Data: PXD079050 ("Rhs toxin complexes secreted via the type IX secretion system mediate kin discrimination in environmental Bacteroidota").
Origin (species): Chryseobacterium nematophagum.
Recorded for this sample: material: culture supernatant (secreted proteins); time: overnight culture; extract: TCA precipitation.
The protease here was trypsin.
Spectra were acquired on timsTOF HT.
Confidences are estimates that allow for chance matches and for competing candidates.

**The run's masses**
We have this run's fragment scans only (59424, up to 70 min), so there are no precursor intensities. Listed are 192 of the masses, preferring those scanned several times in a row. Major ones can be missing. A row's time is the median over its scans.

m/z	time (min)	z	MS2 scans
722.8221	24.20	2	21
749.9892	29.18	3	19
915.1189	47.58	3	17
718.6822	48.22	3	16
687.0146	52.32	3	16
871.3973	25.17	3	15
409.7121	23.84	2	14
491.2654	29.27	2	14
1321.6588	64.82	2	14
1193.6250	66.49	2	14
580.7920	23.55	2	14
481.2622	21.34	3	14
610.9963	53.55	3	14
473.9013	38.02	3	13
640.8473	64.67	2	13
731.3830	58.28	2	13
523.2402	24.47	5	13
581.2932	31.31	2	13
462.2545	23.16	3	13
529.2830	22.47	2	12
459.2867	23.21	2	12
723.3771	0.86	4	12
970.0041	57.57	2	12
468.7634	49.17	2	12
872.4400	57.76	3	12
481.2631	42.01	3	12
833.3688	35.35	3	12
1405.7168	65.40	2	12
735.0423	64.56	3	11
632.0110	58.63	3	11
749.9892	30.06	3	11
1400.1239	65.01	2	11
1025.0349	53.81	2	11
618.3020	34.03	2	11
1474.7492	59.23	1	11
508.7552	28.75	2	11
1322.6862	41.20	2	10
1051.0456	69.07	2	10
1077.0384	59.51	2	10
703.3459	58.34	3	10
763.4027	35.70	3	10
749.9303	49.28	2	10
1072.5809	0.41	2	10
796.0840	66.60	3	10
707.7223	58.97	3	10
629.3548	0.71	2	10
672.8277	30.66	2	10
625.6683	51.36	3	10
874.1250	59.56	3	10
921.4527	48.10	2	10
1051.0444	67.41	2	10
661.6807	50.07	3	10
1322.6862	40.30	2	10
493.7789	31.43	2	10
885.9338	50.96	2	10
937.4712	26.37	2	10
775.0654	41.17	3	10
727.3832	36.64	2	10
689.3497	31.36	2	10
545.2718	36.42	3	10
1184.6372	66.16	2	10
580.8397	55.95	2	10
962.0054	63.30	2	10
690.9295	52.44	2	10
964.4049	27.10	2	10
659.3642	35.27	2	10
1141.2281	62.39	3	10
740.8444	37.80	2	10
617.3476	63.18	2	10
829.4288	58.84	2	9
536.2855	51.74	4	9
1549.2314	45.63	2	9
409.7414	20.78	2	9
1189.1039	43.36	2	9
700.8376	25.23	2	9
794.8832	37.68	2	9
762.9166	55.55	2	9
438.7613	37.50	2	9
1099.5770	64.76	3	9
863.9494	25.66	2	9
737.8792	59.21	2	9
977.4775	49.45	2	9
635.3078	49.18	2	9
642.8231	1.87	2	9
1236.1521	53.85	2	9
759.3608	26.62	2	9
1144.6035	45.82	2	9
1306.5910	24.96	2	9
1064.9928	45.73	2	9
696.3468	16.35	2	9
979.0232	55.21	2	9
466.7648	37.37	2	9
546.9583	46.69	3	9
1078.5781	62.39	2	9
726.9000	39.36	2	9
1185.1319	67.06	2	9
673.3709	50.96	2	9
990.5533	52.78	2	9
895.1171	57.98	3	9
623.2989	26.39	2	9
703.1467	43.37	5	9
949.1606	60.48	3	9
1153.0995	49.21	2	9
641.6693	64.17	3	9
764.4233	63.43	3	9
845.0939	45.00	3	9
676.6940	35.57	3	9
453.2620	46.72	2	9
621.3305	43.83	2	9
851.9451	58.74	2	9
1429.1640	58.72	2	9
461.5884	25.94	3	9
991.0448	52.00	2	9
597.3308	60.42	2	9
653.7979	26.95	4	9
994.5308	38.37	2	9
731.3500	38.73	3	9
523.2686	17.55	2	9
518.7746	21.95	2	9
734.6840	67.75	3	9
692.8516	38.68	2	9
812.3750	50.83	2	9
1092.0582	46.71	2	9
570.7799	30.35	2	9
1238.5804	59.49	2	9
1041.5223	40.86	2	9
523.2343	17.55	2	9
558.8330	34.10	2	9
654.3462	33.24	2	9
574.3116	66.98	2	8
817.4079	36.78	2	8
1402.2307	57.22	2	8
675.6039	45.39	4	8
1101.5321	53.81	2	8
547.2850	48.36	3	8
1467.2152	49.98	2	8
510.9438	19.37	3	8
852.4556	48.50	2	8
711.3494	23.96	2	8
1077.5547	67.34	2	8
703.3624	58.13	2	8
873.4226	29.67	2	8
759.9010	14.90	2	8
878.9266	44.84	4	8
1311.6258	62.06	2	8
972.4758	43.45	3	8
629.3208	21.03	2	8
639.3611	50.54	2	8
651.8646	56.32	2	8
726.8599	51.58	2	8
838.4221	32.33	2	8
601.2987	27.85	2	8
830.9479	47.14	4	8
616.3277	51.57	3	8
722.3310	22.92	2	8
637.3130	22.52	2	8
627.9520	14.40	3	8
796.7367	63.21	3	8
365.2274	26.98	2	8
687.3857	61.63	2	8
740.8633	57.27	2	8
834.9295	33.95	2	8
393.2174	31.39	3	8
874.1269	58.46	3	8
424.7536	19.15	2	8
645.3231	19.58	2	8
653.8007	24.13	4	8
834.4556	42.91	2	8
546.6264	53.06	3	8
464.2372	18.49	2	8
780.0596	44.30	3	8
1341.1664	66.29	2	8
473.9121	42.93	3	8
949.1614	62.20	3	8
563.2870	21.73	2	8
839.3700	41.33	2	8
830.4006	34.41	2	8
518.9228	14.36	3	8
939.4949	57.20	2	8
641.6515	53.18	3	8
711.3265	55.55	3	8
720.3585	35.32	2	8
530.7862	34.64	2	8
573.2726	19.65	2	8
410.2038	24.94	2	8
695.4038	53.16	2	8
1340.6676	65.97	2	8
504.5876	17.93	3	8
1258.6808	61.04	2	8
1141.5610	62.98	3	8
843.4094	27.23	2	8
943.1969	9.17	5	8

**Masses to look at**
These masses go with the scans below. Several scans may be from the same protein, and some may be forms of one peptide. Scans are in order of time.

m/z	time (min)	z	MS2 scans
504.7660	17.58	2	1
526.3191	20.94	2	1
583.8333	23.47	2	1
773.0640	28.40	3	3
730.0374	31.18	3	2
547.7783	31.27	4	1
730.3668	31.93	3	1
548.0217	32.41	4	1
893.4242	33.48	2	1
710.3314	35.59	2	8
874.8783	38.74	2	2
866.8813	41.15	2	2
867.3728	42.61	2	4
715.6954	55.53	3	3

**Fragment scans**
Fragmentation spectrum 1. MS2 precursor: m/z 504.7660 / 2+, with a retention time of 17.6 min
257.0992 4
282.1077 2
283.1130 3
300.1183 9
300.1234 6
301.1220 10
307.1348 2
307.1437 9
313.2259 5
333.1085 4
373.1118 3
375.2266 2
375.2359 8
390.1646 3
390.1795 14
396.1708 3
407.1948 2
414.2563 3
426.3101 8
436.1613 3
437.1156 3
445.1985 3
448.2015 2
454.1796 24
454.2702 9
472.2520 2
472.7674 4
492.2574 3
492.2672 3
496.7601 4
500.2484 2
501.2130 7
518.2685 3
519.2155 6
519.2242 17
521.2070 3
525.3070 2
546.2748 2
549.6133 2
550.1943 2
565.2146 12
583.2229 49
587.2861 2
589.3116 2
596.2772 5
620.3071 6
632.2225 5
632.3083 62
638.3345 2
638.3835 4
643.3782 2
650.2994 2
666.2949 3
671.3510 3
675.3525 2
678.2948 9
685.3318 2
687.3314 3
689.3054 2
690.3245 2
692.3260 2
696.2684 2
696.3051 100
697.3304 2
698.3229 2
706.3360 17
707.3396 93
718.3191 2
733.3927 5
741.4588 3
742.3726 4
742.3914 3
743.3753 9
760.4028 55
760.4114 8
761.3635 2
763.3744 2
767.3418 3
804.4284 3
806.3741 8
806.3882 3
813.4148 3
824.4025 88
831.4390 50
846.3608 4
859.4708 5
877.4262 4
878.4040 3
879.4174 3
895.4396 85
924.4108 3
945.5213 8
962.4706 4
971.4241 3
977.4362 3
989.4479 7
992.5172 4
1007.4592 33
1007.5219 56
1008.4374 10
Annotation: y2 = 307.1437 | y3 = 454.1796 | y4 = 583.2229 | y5 = 696.3051 | y6 = 824.4025 | y7 = 895.4396 | b3 = 313.2259 | b4 = 426.3101 | y3-CH4SO = 390.1795 | y4-CH4SO = 519.2242 | y4-H2O = 565.2146 | y4-H2O^2 = 283.1130 | y5-CH4SO = 632.3083 | y5-H2O = 678.2948 | y6-CH4SO = 760.4028 | y6-H2O = 806.3882 | y7-CH4SO = 831.4390 | y7-H2O = 877.4262 | p-CH4SO^2 = 472.7674 | internal EM[Oxidation]C[Carbamidomethyl] = 437.1156 | internal KLEM[Oxidation] = 518.2685
Potential peptides: {"IAKLEM[Oxidation]C[Carbamidomethyl]K": 0.99}
From: Tetratricopeptide repeat protein (D1632_02205, A0A3M7LGY9)

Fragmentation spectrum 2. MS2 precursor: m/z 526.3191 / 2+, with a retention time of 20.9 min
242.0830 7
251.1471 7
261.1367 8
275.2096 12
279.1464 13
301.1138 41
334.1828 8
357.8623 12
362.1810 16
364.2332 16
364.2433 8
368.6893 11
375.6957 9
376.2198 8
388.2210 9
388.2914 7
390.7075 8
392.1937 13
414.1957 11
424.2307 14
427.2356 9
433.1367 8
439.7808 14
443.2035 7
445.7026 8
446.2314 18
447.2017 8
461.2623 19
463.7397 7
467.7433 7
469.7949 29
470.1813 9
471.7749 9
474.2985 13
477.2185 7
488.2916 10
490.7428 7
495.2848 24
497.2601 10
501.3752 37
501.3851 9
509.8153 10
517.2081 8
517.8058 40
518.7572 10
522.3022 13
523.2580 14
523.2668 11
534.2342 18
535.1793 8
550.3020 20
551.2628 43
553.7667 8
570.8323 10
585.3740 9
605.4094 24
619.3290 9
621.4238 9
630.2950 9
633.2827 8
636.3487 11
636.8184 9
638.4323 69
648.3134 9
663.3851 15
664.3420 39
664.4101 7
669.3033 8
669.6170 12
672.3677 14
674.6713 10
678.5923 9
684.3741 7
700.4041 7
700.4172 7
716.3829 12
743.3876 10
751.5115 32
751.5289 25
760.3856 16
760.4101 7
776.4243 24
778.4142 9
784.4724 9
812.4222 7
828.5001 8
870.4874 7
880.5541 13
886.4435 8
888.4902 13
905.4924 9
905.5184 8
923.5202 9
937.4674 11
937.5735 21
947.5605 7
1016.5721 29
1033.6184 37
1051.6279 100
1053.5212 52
Annotation: y2 = 275.2096 | y3 = 388.2914 | y4 = 501.3752 | y5 = 638.4323 | y6 = 751.5115 | y7 = 880.5541 | y8 = 937.5735 | b3 = 301.1138 | b4 = 414.1957 | b5 = 551.2628 | b6 = 664.3420 | b8 = 905.5184 | b5-NH3 = 534.2342 | b7-NH3 = 760.4101 | b8-NH3 = 888.4902 | a5 = 523.2580 | a6 = 636.3487 | p-NH3^2 = 517.8058 | p = 1051.6279 | internal IHL = 364.2332
Potential peptides: {"NGEIHLLKK": 0.99}
From: Tetratricopeptide repeat protein (D1632_02205, A0A3M7LGY9)

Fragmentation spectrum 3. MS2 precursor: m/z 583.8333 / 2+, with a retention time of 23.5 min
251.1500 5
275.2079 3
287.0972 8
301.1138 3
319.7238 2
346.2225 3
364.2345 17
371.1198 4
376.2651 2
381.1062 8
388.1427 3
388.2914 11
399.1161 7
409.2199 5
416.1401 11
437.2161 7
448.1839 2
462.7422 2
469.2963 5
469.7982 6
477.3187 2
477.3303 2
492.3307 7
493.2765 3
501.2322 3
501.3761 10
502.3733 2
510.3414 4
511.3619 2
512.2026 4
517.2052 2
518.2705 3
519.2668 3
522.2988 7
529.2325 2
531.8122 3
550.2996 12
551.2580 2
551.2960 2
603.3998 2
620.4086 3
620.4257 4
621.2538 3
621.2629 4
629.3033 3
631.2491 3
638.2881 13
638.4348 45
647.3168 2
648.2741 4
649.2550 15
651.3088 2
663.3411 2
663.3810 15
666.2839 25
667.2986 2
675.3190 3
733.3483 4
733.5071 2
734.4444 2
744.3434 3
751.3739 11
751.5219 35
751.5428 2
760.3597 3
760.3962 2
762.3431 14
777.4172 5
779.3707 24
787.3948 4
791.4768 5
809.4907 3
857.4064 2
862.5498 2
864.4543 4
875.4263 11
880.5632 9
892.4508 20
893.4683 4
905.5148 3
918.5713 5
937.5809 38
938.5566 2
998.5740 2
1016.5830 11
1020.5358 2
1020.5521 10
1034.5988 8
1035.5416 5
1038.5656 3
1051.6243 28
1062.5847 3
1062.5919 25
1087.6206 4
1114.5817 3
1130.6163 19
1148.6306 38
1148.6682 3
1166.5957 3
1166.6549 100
Against scan 2, this peptide measures about 115.03 Da heavier. Recurring here: scan 2's y2, y3, y4, y5, y6, y7 and y8. Moved by the same mass: scan 2's b3 to 416.1401 (b4 here), b4 to 529.2325 (b5 here), b5 to 666.2839 (b6 here), b6 to 779.3707 (b7 here), b8 to 1020.5521 (b9 here).
Annotation: y2 = 275.2079 | y3 = 388.2914 | y4 = 501.3761 | y5 = 638.4348 | y5^2 = 319.7238 | y6 = 751.5219 | y6^2 = 376.2651 | y7 = 880.5632 | y8 = 937.5809 | y8^2 = 469.2963 | y9 = 1051.6243 | b3 = 287.0972 | b4 = 416.1401 | b5 = 529.2325 | b6 = 666.2839 | b7 = 779.3707 | b8 = 892.4508 | b9 = 1020.5521 | y7-H2O = 862.5498 | y9-NH3 = 1034.5988 | b4-NH3 = 399.1161 | b5-NH3 = 512.2026 | b6-H2O = 648.2741 | b6-NH3 = 649.2550 | b7-NH3 = 762.3431 | b8-NH3 = 875.4263 | a5 = 501.2322 | a6 = 638.2881 | a7 = 751.3739 | a8 = 864.4543 | p = 1166.6549 | internal IH = 251.1500 | internal NGE = 301.1138 | internal IHL = 364.2345 | internal GEIH = 437.2161 | internal IHLL = 477.3187 | internal HLLK = 492.3307 | internal EIHL = 493.2765
Potential peptides: {"DNGEIHLLKK": 0.99}
From: Tetratricopeptide repeat protein (D1632_02205, A0A3M7LGY9)

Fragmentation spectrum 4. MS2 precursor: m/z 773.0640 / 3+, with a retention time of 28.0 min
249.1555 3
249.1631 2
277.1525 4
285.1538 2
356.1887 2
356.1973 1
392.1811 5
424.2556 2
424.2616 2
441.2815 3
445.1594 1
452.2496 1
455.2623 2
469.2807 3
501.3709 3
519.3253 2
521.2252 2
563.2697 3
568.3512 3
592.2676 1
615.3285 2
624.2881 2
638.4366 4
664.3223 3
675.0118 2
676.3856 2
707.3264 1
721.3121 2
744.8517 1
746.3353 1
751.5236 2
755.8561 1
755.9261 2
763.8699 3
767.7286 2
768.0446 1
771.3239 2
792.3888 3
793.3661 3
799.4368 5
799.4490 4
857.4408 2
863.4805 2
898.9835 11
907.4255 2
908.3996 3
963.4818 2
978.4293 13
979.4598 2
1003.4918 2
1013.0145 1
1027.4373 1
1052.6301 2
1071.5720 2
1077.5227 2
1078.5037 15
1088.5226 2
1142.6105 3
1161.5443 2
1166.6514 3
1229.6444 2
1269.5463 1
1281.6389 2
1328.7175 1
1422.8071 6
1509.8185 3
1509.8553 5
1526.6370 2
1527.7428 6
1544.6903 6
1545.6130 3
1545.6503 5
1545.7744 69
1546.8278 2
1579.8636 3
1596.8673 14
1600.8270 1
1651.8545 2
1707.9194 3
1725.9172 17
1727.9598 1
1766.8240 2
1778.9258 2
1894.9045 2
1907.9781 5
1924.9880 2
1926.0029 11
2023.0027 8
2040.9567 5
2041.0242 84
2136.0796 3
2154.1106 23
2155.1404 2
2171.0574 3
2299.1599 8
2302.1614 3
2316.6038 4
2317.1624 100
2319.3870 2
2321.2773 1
Relative to scan 3, this peptide measures about 1150.52 Da heavier. Recurring here: scan 3's y4, y5 and y6. Moved by the same mass: that scan's b9 to 2171.0574 (b20 here).
Annotation: y4 = 501.3709 | y5 = 638.4366 | y6 = 751.5236 | y10 = 1166.6514 | y12^2 = 676.3856 | y13 = 1422.8071 | y14 = 1509.8553 | y15 = 1596.8673 | y16 = 1725.9172 | y17^2 = 898.9835 | y18 = 1926.0029 | y18^2 = 963.4818 | y19 = 2041.0242 | y20 = 2154.1106 | b2 = 277.1525 | b3 = 392.1811 | b4 = 521.2252 | b5 = 592.2676 | b6 = 721.3121 | b20 = 2171.0574 | y15-NH3 = 1579.8636 | y16-H2O = 1707.9194 | y17-H2O = 1778.9258 | y18-H2O = 1907.9781 | y19-H2O = 2023.0027 | y20-H2O = 2136.0796 | b20-NH3^2 = 1077.5227 | a2 = 249.1631 | p = 2317.1624 | internal DQ[Deamidated]AE = 445.1594
Potential peptides: {"YLDQ[Deamidated]AESSAGKDNGEIHLLKK": 0.99}
From: Tetratricopeptide repeat protein (D1632_02205, A0A3M7LGY9)

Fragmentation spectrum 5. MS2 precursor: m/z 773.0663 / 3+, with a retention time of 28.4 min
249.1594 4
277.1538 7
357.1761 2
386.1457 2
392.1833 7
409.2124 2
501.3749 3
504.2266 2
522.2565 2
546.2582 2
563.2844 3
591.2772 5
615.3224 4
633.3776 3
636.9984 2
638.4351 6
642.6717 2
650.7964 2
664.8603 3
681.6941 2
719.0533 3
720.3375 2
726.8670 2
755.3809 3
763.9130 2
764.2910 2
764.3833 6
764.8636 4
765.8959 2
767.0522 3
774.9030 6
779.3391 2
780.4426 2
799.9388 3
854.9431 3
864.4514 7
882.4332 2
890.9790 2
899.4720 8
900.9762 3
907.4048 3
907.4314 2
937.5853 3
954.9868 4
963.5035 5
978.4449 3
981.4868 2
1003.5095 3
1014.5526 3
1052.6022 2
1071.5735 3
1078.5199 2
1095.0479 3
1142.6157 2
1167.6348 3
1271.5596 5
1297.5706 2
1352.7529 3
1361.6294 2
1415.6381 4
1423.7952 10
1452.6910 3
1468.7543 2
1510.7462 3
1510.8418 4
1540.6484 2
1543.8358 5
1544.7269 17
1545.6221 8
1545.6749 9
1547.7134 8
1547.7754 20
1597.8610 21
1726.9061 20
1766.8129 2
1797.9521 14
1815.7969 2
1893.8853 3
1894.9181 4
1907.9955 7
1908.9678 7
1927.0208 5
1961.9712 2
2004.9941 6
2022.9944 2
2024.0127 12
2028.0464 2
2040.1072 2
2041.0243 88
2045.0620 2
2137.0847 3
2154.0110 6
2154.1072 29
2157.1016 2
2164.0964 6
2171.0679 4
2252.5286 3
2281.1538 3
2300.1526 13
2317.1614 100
Same precursor as scan 4 and at about the same time. A modification may sit on another residue here, which would move the fragments between the two sites. Recurring here: that scan's b2, b3, b20, y4, y5, y18^2, y19 and y20.
Annotation: y4 = 501.3749 | y5 = 638.4351 | y8 = 937.5853 | y9 = 1052.6022 | y10 = 1167.6348 | y12 = 1352.7529 | y13 = 1423.7952 | y14 = 1510.8418 | y15 = 1597.8610 | y16 = 1726.9061 | y17 = 1797.9521 | y17^2 = 899.4720 | y18^2 = 963.5035 | y18^3 = 642.6717 | y19 = 2041.0243 | y20 = 2154.1072 | b2 = 277.1538 | b3 = 392.1833 | b5 = 591.2772 | b20 = 2171.0679 | y16-H2O^2 = 854.9431 | y18-H2O = 1907.9955 | y18-NH3 = 1908.9678 | y18-NH3^2 = 954.9868 | y19-H2O = 2022.9944 | y19-NH3 = 2024.0127 | y20-NH3 = 2137.0847 | a2 = 249.1594 | a5 = 563.2844 | p-H2O^3 = 767.0522 | p = 2317.1614 | internal LDQ = 357.1761
Potential peptides: {"YLDQAESSAGKDN[Deamidated]GEIHLLKK": 0.98}
From: Tetratricopeptide repeat protein (D1632_02205, A0A3M7LGY9)

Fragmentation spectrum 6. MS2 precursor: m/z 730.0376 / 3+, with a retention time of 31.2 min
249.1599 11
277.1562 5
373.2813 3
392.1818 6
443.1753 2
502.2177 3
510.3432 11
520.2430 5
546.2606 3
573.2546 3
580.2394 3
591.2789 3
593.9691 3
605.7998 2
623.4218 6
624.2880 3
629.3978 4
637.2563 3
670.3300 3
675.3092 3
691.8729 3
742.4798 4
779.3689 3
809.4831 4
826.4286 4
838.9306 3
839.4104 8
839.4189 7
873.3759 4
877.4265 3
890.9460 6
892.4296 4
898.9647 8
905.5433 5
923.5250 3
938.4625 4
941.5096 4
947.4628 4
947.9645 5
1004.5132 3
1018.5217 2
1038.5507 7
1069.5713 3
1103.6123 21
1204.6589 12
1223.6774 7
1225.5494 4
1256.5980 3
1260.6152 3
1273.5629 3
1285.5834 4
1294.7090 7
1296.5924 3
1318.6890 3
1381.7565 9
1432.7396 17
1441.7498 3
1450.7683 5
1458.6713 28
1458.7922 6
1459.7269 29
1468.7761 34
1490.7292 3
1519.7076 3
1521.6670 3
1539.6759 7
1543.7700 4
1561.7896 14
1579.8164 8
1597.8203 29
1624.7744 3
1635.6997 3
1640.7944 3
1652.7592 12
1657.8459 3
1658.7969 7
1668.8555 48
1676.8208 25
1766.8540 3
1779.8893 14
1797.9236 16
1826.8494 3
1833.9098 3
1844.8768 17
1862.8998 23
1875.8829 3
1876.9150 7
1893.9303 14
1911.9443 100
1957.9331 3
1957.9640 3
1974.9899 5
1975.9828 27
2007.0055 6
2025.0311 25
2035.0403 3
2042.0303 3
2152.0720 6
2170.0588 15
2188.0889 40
Compared with scan 4, the neutral mass is about 129.08 Da lighter. Shared peaks include that scan's b2 and b3. Shifted by that mass: that scan's y19 to 1911.9443 (y18 here), y20 to 2025.0311 (y19 here).
Annotation: y3 = 373.2813 | y4 = 510.3432 | y5 = 623.4218 | y7 = 809.4831 | y8 = 923.5250 | y9 = 1038.5507 | y11 = 1223.6774 | y12 = 1294.7090 | y13 = 1381.7565 | y14 = 1468.7761 | y15 = 1597.8203 | y16 = 1668.8555 | y17^2 = 898.9647 | y18 = 1911.9443 | y19 = 2025.0311 | b2 = 277.1562 | b3 = 392.1818 | b4 = 520.2430 | b5 = 591.2789 | y14-H2O = 1450.7683 | y15-H2O = 1579.8164 | y16-NH3^2 = 826.4286 | y17-NH3 = 1779.8893 | y18-H2O = 1893.9303 | y18-H2O^2 = 947.4628 | y18-NH3^2 = 947.9645 | y19-H2O = 2007.0055 | y19-NH3^2 = 1004.5132 | b12-H2O^2 = 624.2880 | a2 = 249.1599 | p = 2188.0889
Potential peptides: {"YLDQAESSAGKDNGEIHLLK": 0.99}
From: Tetratricopeptide repeat protein (D1632_02205, A0A3M7LGY9)

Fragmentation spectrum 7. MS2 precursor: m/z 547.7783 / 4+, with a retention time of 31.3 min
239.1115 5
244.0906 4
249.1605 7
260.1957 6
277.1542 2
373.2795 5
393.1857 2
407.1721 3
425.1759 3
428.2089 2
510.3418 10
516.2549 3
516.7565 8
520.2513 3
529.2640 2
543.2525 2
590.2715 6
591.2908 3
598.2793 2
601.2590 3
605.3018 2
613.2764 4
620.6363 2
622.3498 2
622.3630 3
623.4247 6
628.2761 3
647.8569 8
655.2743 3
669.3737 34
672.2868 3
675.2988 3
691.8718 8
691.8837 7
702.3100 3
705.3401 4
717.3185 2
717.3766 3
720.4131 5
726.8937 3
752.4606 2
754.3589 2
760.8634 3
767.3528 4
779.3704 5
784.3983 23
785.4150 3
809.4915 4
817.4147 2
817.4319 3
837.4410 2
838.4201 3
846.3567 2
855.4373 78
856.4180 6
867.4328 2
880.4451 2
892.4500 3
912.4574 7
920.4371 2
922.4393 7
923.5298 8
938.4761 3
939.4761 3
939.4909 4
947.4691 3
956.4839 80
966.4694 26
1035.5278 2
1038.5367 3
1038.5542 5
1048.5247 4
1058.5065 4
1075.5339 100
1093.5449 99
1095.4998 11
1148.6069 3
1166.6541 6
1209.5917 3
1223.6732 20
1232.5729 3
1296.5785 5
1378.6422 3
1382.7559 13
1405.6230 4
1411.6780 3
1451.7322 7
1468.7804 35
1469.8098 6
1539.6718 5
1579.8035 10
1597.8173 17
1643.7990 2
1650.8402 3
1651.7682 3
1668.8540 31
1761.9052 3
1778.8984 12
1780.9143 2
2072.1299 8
The same neutral mass as scan 6, in a different charge state and at about the same time. Recurring here: scan 6's y5, y7, y8, y9, y11, y14, y15 and y16.
Annotation: y2 = 260.1957 | y3 = 373.2795 | y4 = 510.3418 | y5 = 623.4247 | y6 = 752.4606 | y7 = 809.4915 | y8 = 923.5298 | y9 = 1038.5542 | y10 = 1166.6541 | y11 = 1223.6732 | y12^2 = 647.8569 | y14 = 1468.7804 | y15 = 1597.8173 | y16 = 1668.8540 | y18^2 = 956.4839 | b2 = 277.1542 | y14-NH3 = 1451.7322 | y15-H2O = 1579.8035 | y16-H2O = 1650.8402 | y17-H2O = 1778.8984 | y18-H2O^2 = 947.4691 | b6-H2O = 702.3100 | a2 = 249.1605
Potential peptides: {"YLDQAESSAGKDNGEIHLLK": 0.99}
From: Tetratricopeptide repeat protein (D1632_02205, A0A3M7LGY9)
Apparently also in the isolation window: HTADFTVFR (2+, m/z 547.27): b2 = 239.1115 | b4 = 425.1759 | y5 = 669.3737 | y6 = 784.3983 | y7 = 855.4373

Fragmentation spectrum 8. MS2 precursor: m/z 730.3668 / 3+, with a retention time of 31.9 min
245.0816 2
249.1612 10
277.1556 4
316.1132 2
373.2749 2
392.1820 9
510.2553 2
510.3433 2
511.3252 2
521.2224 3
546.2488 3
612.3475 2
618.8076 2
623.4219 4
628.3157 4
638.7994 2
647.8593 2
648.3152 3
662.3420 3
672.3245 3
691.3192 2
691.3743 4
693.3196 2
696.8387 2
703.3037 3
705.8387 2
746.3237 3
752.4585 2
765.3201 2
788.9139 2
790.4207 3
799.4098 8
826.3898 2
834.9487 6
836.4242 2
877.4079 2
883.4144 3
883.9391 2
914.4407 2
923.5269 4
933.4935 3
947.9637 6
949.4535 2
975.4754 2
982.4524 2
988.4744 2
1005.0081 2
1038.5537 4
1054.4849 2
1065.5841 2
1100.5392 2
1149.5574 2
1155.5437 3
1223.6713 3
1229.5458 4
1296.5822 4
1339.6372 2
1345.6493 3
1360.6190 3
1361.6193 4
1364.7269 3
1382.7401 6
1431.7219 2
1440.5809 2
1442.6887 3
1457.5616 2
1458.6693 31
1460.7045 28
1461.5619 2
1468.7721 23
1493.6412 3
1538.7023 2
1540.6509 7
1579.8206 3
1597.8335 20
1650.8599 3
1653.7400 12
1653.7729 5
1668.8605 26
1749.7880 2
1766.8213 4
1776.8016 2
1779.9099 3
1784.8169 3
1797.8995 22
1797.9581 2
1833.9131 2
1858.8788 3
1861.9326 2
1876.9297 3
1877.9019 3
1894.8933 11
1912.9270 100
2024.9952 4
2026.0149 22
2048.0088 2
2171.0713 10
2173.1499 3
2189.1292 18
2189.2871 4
Against scan 6, this peptide measures about 0.99 Da heavier. The peaks in common include scan 6's y4, y5, y8, y9, y11, y14, y15 and y16. Moved by the same mass: that scan's b4 to 521.2224, y18 to 1912.9270, y19 to 2026.0149.
Annotation: y3 = 373.2749 | y4 = 510.3433 | y5 = 623.4219 | y6 = 752.4585 | y8 = 923.5269 | y9 = 1038.5537 | y11 = 1223.6713 | y11^2 = 612.3475 | y12^2 = 647.8593 | y13^2 = 691.3743 | y14 = 1468.7721 | y15 = 1597.8335 | y15^2 = 799.4098 | y16 = 1668.8605 | y17 = 1797.8995 | y18 = 1912.9270 | y19 = 2026.0149 | b2 = 277.1556 | b3 = 392.1820 | b4 = 521.2224 | y13-NH3 = 1364.7269 | y15-H2O = 1579.8206 | y15-H2O^2 = 790.4207 | y16-H2O = 1650.8599 | y17-H2O = 1779.9099 | y18-H2O = 1894.8933 | y18-H2O^2 = 947.9637 | y19-NH3^2 = 1005.0081 | b6-H2O = 703.3037 | a2 = 249.1612 | internal DQ[Deamidated]A = 316.1132
Potential peptides: {"YLDQ[Deamidated]AESSAGKDNGEIHLLK": 0.75, "YLDQAESSAGKDNGEIHLLK as its M+1 isotope": 0.20}
From: Tetratricopeptide repeat protein (D1632_02205, A0A3M7LGY9)

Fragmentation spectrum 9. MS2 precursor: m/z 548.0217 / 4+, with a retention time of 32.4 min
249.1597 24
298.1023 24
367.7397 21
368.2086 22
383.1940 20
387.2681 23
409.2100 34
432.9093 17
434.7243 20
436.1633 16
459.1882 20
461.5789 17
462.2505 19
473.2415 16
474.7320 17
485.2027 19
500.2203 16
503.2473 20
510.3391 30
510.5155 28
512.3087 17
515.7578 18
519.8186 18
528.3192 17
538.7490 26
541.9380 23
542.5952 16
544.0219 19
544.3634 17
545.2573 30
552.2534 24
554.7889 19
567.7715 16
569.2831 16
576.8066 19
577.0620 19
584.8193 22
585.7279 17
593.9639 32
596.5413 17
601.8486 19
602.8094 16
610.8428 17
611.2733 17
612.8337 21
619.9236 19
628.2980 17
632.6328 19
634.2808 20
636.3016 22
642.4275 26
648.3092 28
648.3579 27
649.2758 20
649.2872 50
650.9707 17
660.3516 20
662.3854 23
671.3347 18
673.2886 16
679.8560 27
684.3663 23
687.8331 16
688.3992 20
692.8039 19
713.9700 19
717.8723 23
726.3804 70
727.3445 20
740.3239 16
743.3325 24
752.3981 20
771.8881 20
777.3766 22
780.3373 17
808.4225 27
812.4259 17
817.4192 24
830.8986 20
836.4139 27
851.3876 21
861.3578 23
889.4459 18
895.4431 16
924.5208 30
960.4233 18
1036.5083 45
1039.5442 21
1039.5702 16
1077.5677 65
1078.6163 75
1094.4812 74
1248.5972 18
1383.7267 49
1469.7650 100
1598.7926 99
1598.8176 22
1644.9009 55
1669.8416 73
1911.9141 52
Against scan 6, the neutral mass is about 0.97 Da heavier. Shared peaks include scan 6's y4. Shifted by that mass: that scan's y14 to 1469.7650, y15 to 1598.7926, y16 to 1669.8416.
Annotation: y4 = 510.3391 | y8 = 924.5208 | y9 = 1039.5442 | y11^2 = 612.8337 | y12^2 = 648.3579 | y13^3 = 461.5789 | y14 = 1469.7650 | y15 = 1598.7926 | y16 = 1669.8416 | y14-H2O^2 = 726.3804 | a2 = 249.1597
Potential peptides: {"YLDQAESSAGKDN[Deamidated]GEIHLLK": 0.60, "something unlisted": 0.40}
From: Tetratricopeptide repeat protein (D1632_02205, A0A3M7LGY9), if the peptide is right

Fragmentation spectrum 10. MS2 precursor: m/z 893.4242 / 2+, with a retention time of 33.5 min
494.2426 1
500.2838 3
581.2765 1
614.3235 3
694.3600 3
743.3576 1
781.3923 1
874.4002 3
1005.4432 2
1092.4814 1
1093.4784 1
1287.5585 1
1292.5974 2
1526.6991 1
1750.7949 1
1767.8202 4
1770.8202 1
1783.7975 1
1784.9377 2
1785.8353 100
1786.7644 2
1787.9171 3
Annotation: y4 = 500.2838 | y5 = 614.3235 | y7 = 874.4002 | y8 = 1005.4432 | y9 = 1092.4814 | y11 = 1292.5974 | y13 = 1526.6991 | b4 = 494.2426 | b5 = 581.2765 | b6 = 694.3600 | b7 = 781.3923 | p = 1785.8353 | y9+i = 1093.4784
Potential peptides: {"KMAYSLSMMENPQQK": 0.99}
From: Tetratricopeptide repeat protein (D1632_02205, A0A3M7LGY9)

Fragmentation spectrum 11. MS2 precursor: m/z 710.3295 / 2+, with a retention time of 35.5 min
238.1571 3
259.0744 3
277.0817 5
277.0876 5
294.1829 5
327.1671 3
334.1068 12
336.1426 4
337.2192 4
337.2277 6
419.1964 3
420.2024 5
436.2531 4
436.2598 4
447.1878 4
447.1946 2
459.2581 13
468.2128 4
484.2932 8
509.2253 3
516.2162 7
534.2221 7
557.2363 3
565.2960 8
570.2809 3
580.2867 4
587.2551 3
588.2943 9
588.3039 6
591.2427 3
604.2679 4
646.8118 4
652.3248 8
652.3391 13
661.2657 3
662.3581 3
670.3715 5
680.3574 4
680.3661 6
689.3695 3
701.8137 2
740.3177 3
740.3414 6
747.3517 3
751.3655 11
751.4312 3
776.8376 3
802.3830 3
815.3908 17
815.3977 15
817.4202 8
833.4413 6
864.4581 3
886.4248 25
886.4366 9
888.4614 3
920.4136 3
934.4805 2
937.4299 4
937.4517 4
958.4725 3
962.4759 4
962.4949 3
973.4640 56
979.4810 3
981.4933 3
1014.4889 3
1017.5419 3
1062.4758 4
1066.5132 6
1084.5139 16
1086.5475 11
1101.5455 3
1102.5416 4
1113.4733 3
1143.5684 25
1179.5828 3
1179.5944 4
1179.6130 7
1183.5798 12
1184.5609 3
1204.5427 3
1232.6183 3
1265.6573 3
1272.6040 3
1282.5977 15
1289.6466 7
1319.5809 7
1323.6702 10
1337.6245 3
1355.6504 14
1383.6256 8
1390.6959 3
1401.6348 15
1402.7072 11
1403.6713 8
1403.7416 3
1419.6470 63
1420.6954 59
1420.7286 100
Annotation: y2 = 294.1829 | y4 = 436.2531 | y5 = 565.2960 | y6 = 652.3248 | y7 = 815.3908 | y8 = 886.4248 | y9 = 973.4640 | y10 = 1086.5475 | y11 = 1143.5684 | y12 = 1272.6040 | b2 = 277.0876 | b3 = 334.1068 | b4 = 447.1878 | b5 = 534.2221 | b2-H2O = 259.0744 | b5-H2O = 516.2162 | b6-H2O = 587.2551 | b11-CH4SO = 1062.4758 | a4 = 419.1964 | p-NH3^2 = 701.8137 | p = 1419.6470
Potential peptides: {"M[Oxidation]EGLSAYSEAAFK": 0.99}
From: Tetratricopeptide repeat protein (D1632_02205, A0A3M7LGY9)
Apparently also in the isolation window: IQLSDVQNVYNK (2+, m/z 710.88): y7 = 864.4581 | y8 = 979.4810 | y9 = 1066.5132 | y10 = 1179.5944

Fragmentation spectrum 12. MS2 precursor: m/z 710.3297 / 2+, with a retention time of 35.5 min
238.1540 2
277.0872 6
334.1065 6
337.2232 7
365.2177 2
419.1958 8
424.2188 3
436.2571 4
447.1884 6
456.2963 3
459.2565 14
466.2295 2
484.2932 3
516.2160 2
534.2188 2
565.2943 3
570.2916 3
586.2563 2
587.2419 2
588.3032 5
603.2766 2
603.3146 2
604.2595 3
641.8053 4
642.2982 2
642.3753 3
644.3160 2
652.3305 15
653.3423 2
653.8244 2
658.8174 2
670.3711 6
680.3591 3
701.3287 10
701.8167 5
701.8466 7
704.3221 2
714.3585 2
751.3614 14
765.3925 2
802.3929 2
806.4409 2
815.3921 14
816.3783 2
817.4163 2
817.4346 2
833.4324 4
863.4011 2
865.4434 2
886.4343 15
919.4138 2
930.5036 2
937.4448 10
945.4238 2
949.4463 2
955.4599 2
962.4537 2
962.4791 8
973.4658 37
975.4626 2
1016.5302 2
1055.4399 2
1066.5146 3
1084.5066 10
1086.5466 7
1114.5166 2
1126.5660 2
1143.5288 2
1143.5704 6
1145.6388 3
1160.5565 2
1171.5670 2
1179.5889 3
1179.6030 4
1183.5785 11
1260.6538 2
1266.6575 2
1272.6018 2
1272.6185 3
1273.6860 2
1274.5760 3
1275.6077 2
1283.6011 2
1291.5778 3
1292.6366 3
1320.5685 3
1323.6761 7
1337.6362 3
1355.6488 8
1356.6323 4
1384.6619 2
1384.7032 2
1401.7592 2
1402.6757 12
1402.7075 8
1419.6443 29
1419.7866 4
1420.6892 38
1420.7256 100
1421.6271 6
Same precursor as scan 11 and at about the same time. Shared peaks include that scan's y5, y6, y7, y8, y9, y10, y11 and y12.
Annotation: y3 = 365.2177 | y4 = 436.2571 | y5 = 565.2943 | y6 = 652.3305 | y7 = 815.3921 | y8 = 886.4343 | y9 = 973.4658 | y10 = 1086.5466 | y11 = 1143.5704 | y12 = 1272.6185 | b2 = 277.0872 | b3 = 334.1065 | b4 = 447.1884 | b5 = 534.2188 | b10 = 1055.4399 | y9-H2O = 955.4599 | b5-H2O = 516.2160 | b6-H2O = 587.2419 | b7-CH4SO = 704.3221 | a4 = 419.1958 | p-H2O^2 = 701.3287 | p-NH3^2 = 701.8167 | p = 1419.6443
Potential peptides: {"M[Oxidation]EGLSAYSEAAFK": 0.99}
From: Tetratricopeptide repeat protein (D1632_02205, A0A3M7LGY9)
Apparently also in the isolation window: IQLSDVQNVYNK (2+, m/z 710.88): y3 = 424.2188 | y6 = 765.3925 | y9 = 1066.5146 | y10 = 1179.6030

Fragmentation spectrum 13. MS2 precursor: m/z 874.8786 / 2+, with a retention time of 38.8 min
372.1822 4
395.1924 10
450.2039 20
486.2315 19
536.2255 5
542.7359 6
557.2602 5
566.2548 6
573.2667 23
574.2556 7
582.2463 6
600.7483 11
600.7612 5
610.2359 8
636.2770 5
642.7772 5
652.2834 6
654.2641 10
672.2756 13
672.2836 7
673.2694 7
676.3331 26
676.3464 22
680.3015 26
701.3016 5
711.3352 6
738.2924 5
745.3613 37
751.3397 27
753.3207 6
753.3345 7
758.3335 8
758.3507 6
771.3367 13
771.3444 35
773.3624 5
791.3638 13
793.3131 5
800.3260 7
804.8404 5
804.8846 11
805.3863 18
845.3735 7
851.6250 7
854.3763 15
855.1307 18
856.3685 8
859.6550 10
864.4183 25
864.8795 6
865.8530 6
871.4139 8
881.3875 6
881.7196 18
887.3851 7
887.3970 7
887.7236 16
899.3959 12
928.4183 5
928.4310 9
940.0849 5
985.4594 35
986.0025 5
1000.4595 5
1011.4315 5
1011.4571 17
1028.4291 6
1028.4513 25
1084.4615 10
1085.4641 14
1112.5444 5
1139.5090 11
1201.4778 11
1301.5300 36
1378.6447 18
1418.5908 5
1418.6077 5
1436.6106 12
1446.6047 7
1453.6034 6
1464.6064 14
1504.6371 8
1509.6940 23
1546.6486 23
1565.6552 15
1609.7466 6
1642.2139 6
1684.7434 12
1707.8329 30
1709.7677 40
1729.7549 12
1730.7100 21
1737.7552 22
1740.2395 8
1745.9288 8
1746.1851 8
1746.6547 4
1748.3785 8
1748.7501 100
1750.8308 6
Annotation: y4 = 566.2548 | y5 = 680.3015 | y6 = 751.3397 | y7 = 864.4183 | y8 = 1011.4571 | y9 = 1139.5090 | y12 = 1546.6486 | b5 = 610.2359 | b6 = 738.2924 | y10-H2O^2 = 642.7772 | p = 1748.7501
Potential peptides: {"TTEDYQM[Oxidation]LANDFER": 0.90}
From: Tetratricopeptide repeat protein (D1632_02205, A0A3M7LGY9)

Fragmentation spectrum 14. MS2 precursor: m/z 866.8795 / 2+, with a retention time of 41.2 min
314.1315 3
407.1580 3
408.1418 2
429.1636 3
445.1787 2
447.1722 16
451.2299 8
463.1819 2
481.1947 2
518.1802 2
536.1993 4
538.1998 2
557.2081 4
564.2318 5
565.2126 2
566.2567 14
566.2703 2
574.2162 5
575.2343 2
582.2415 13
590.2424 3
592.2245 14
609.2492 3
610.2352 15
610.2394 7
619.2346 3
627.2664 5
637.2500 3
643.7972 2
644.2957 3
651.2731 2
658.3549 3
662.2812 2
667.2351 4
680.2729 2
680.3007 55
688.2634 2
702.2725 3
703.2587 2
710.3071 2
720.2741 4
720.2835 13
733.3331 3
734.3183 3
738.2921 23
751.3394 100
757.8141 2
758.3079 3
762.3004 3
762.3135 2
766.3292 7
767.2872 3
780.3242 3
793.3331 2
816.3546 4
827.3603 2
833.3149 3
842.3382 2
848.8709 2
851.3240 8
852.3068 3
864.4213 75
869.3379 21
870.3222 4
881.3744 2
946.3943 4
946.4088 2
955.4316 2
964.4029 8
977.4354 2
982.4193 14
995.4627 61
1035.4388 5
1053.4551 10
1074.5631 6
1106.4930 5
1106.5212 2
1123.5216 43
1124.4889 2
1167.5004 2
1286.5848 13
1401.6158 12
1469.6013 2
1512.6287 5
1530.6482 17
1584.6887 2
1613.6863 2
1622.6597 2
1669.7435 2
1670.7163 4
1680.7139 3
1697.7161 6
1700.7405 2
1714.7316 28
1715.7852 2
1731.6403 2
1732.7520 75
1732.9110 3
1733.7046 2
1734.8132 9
Compared with scan 13, this peptide measures about 16.00 Da lighter. Recurring here: scan 13's b5, b6, y4, y5, y6 and y7. Shifted by that mass: scan 13's y8 to 995.4627, y9 to 1123.5216, y12 to 1530.6482.
Annotation: y3 = 451.2299 | y4 = 566.2567 | y5 = 680.3007 | y6 = 751.3394 | y7 = 864.4213 | y8 = 995.4627 | y9 = 1123.5216 | y10 = 1286.5848 | y10^2 = 643.7972 | y11 = 1401.6158 | y12 = 1530.6482 | y13^2 = 816.3546 | b4 = 447.1722 | b5 = 610.2352 | b6 = 738.2921 | b7 = 869.3379 | b8 = 982.4193 | b9 = 1053.4551 | b10 = 1167.5004 | y6-H2O = 733.3331 | y6-NH3 = 734.3183 | y9-NH3 = 1106.4930 | y13-H2O = 1613.6863 | b3-H2O = 314.1315 | b4-H2O = 429.1636 | b5-H2O = 592.2245 | b6-H2O = 720.2835 | b7-H2O = 851.3240 | b7-NH3 = 852.3068 | b8-H2O = 964.4029 | b9-H2O = 1035.4388 | a5 = 582.2415 | p = 1732.7520 | internal DYQ = 407.1580 | internal EDY = 408.1418 | internal EDYQ = 536.1993 | internal DYQM = 538.1998 | y10^2+i = 644.2957
Potential peptides: {"TTEDYQMLANDFER": 0.99}
From: Tetratricopeptide repeat protein (D1632_02205, A0A3M7LGY9)

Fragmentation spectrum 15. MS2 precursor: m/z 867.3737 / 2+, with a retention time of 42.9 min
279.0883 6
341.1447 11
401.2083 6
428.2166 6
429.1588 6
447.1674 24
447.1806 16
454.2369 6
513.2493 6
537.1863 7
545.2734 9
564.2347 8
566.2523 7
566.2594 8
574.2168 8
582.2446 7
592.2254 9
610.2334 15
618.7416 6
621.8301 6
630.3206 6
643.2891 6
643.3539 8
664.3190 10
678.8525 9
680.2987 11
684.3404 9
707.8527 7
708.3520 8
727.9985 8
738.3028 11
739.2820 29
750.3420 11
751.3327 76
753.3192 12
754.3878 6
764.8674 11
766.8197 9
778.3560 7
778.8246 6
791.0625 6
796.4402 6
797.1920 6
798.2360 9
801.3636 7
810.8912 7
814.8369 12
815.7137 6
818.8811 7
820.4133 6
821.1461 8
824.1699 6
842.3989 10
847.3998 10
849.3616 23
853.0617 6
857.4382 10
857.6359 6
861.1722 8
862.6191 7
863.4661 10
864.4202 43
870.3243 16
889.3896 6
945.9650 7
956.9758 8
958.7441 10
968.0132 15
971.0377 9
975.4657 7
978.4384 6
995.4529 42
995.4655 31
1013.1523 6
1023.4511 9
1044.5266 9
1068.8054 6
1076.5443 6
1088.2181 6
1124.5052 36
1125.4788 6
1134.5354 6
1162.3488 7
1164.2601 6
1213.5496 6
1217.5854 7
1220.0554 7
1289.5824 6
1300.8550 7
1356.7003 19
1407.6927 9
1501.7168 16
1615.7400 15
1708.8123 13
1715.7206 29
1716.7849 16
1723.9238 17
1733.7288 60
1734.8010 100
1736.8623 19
Relative to scan 14, this peptide measures about 0.99 Da heavier. Shared peaks include that scan's b4, b5, y4, y5, y6, y7 and y8. Shifted by that mass: scan 14's b6 to 739.2820, b7 to 870.3243, y9 to 1124.5052.
Annotation: y4 = 566.2594 | y5 = 680.2987 | y6 = 751.3327 | y7 = 864.4202 | y8 = 995.4655 | y9 = 1124.5052 | b4 = 447.1674 | b5 = 610.2334 | b6 = 739.2820 | b7 = 870.3243 | y7-NH3 = 847.3998 | y8-NH3 = 978.4384 | b4-H2O = 429.1588 | b5-H2O = 592.2254 | a5 = 582.2446 | p = 1733.7288 | internal EDYQ[Deamidated] = 537.1863
Potential peptides: {"TTEDYQ[Deamidated]MLANDFER": 0.99}
From: Tetratricopeptide repeat protein (D1632_02205, A0A3M7LGY9)

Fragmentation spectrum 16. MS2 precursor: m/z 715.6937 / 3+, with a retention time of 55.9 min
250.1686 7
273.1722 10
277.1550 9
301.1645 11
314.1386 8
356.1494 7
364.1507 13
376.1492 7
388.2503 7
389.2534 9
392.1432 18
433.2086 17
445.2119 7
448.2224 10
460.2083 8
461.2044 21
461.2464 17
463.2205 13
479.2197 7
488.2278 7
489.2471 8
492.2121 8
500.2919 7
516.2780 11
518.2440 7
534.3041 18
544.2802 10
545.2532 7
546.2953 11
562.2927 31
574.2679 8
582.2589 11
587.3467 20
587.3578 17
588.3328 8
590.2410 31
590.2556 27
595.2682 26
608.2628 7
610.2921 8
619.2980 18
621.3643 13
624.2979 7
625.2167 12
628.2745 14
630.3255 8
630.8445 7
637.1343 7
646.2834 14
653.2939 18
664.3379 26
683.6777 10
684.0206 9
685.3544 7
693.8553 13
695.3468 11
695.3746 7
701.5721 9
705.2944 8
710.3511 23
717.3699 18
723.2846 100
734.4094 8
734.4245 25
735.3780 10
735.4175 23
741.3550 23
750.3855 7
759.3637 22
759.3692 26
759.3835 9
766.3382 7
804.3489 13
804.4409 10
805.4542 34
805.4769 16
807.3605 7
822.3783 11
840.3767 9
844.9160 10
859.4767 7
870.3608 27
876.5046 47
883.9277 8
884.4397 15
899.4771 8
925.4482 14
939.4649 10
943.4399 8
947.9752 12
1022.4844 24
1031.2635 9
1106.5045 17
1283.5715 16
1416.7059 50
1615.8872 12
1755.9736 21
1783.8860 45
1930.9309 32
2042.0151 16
Annotation: y3 = 388.2503 | y5 = 587.3467 | y6 = 734.4245 | y7 = 805.4542 | y8 = 876.5046 | y12^2 = 693.8553 | y13^2 = 750.3855 | b4 = 460.2083 | b5 = 646.2834 | b6 = 759.3692 | b8 = 943.4399 | b9 = 1106.5045 | y8-NH3 = 859.4767 | y12-NH3^2 = 685.3544 | b3-H2O = 314.1386 | b5-H2O = 628.2745 | b6-H2O = 741.3550 | b8-H2O = 925.4482
Potential peptides: {"ETTQWLPSYYAAFAQIQK": 0.99}
From: Tetratricopeptide repeat protein (D1632_02205, A0A3M7LGY9)

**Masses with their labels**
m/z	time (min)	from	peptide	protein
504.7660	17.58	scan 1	IAKLEM[Oxidation]C[Carbamidomethyl]K	Tetratricopeptide repeat protein (A0A3M7LGY9)
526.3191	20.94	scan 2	NGEIHLLKK	Tetratricopeptide repeat protein (A0A3M7LGY9)
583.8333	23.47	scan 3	DNGEIHLLKK	Tetratricopeptide repeat protein (A0A3M7LGY9)
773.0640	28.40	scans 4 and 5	YLDQ[Deamidated]AESSAGKDNGEIHLLKK	Tetratricopeptide repeat protein (A0A3M7LGY9)
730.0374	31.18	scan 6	YLDQAESSAGKDNGEIHLLK	Tetratricopeptide repeat protein (A0A3M7LGY9)
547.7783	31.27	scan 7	YLDQAESSAGKDNGEIHLLK	Tetratricopeptide repeat protein (A0A3M7LGY9)
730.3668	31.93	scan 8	YLDQ[Deamidated]AESSAGKDNGEIHLLK (uncertain)	Tetratricopeptide repeat protein (A0A3M7LGY9)
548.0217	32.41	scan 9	YLDQAESSAGKDN[Deamidated]GEIHLLK (uncertain)	Tetratricopeptide repeat protein (A0A3M7LGY9), if the peptide is right
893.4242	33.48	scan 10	KMAYSLSMMENPQQK	Tetratricopeptide repeat protein (A0A3M7LGY9)
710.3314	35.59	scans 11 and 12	M[Oxidation]EGLSAYSEAAFK	Tetratricopeptide repeat protein (A0A3M7LGY9)
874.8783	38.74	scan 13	TTEDYQM[Oxidation]LANDFER	Tetratricopeptide repeat protein (A0A3M7LGY9)
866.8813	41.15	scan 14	TTEDYQMLANDFER	Tetratricopeptide repeat protein (A0A3M7LGY9)
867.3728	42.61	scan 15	TTEDYQ[Deamidated]MLANDFER	Tetratricopeptide repeat protein (A0A3M7LGY9)
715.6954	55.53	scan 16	ETTQWLPSYYAAFAQIQK	Tetratricopeptide repeat protein (A0A3M7LGY9)

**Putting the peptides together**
- Scans 1, 2, 3, 4, 5, 6, 7, 8, 10, 11, 12, 13, 14, 15 and 16: 9 peptides of Tetratricopeptide repeat protein (D1632_02205, A0A3M7LGY9). These scans cover residues 31-52, 57-74 and 84-131 of its 216 residues. Scan 9 may belong here too.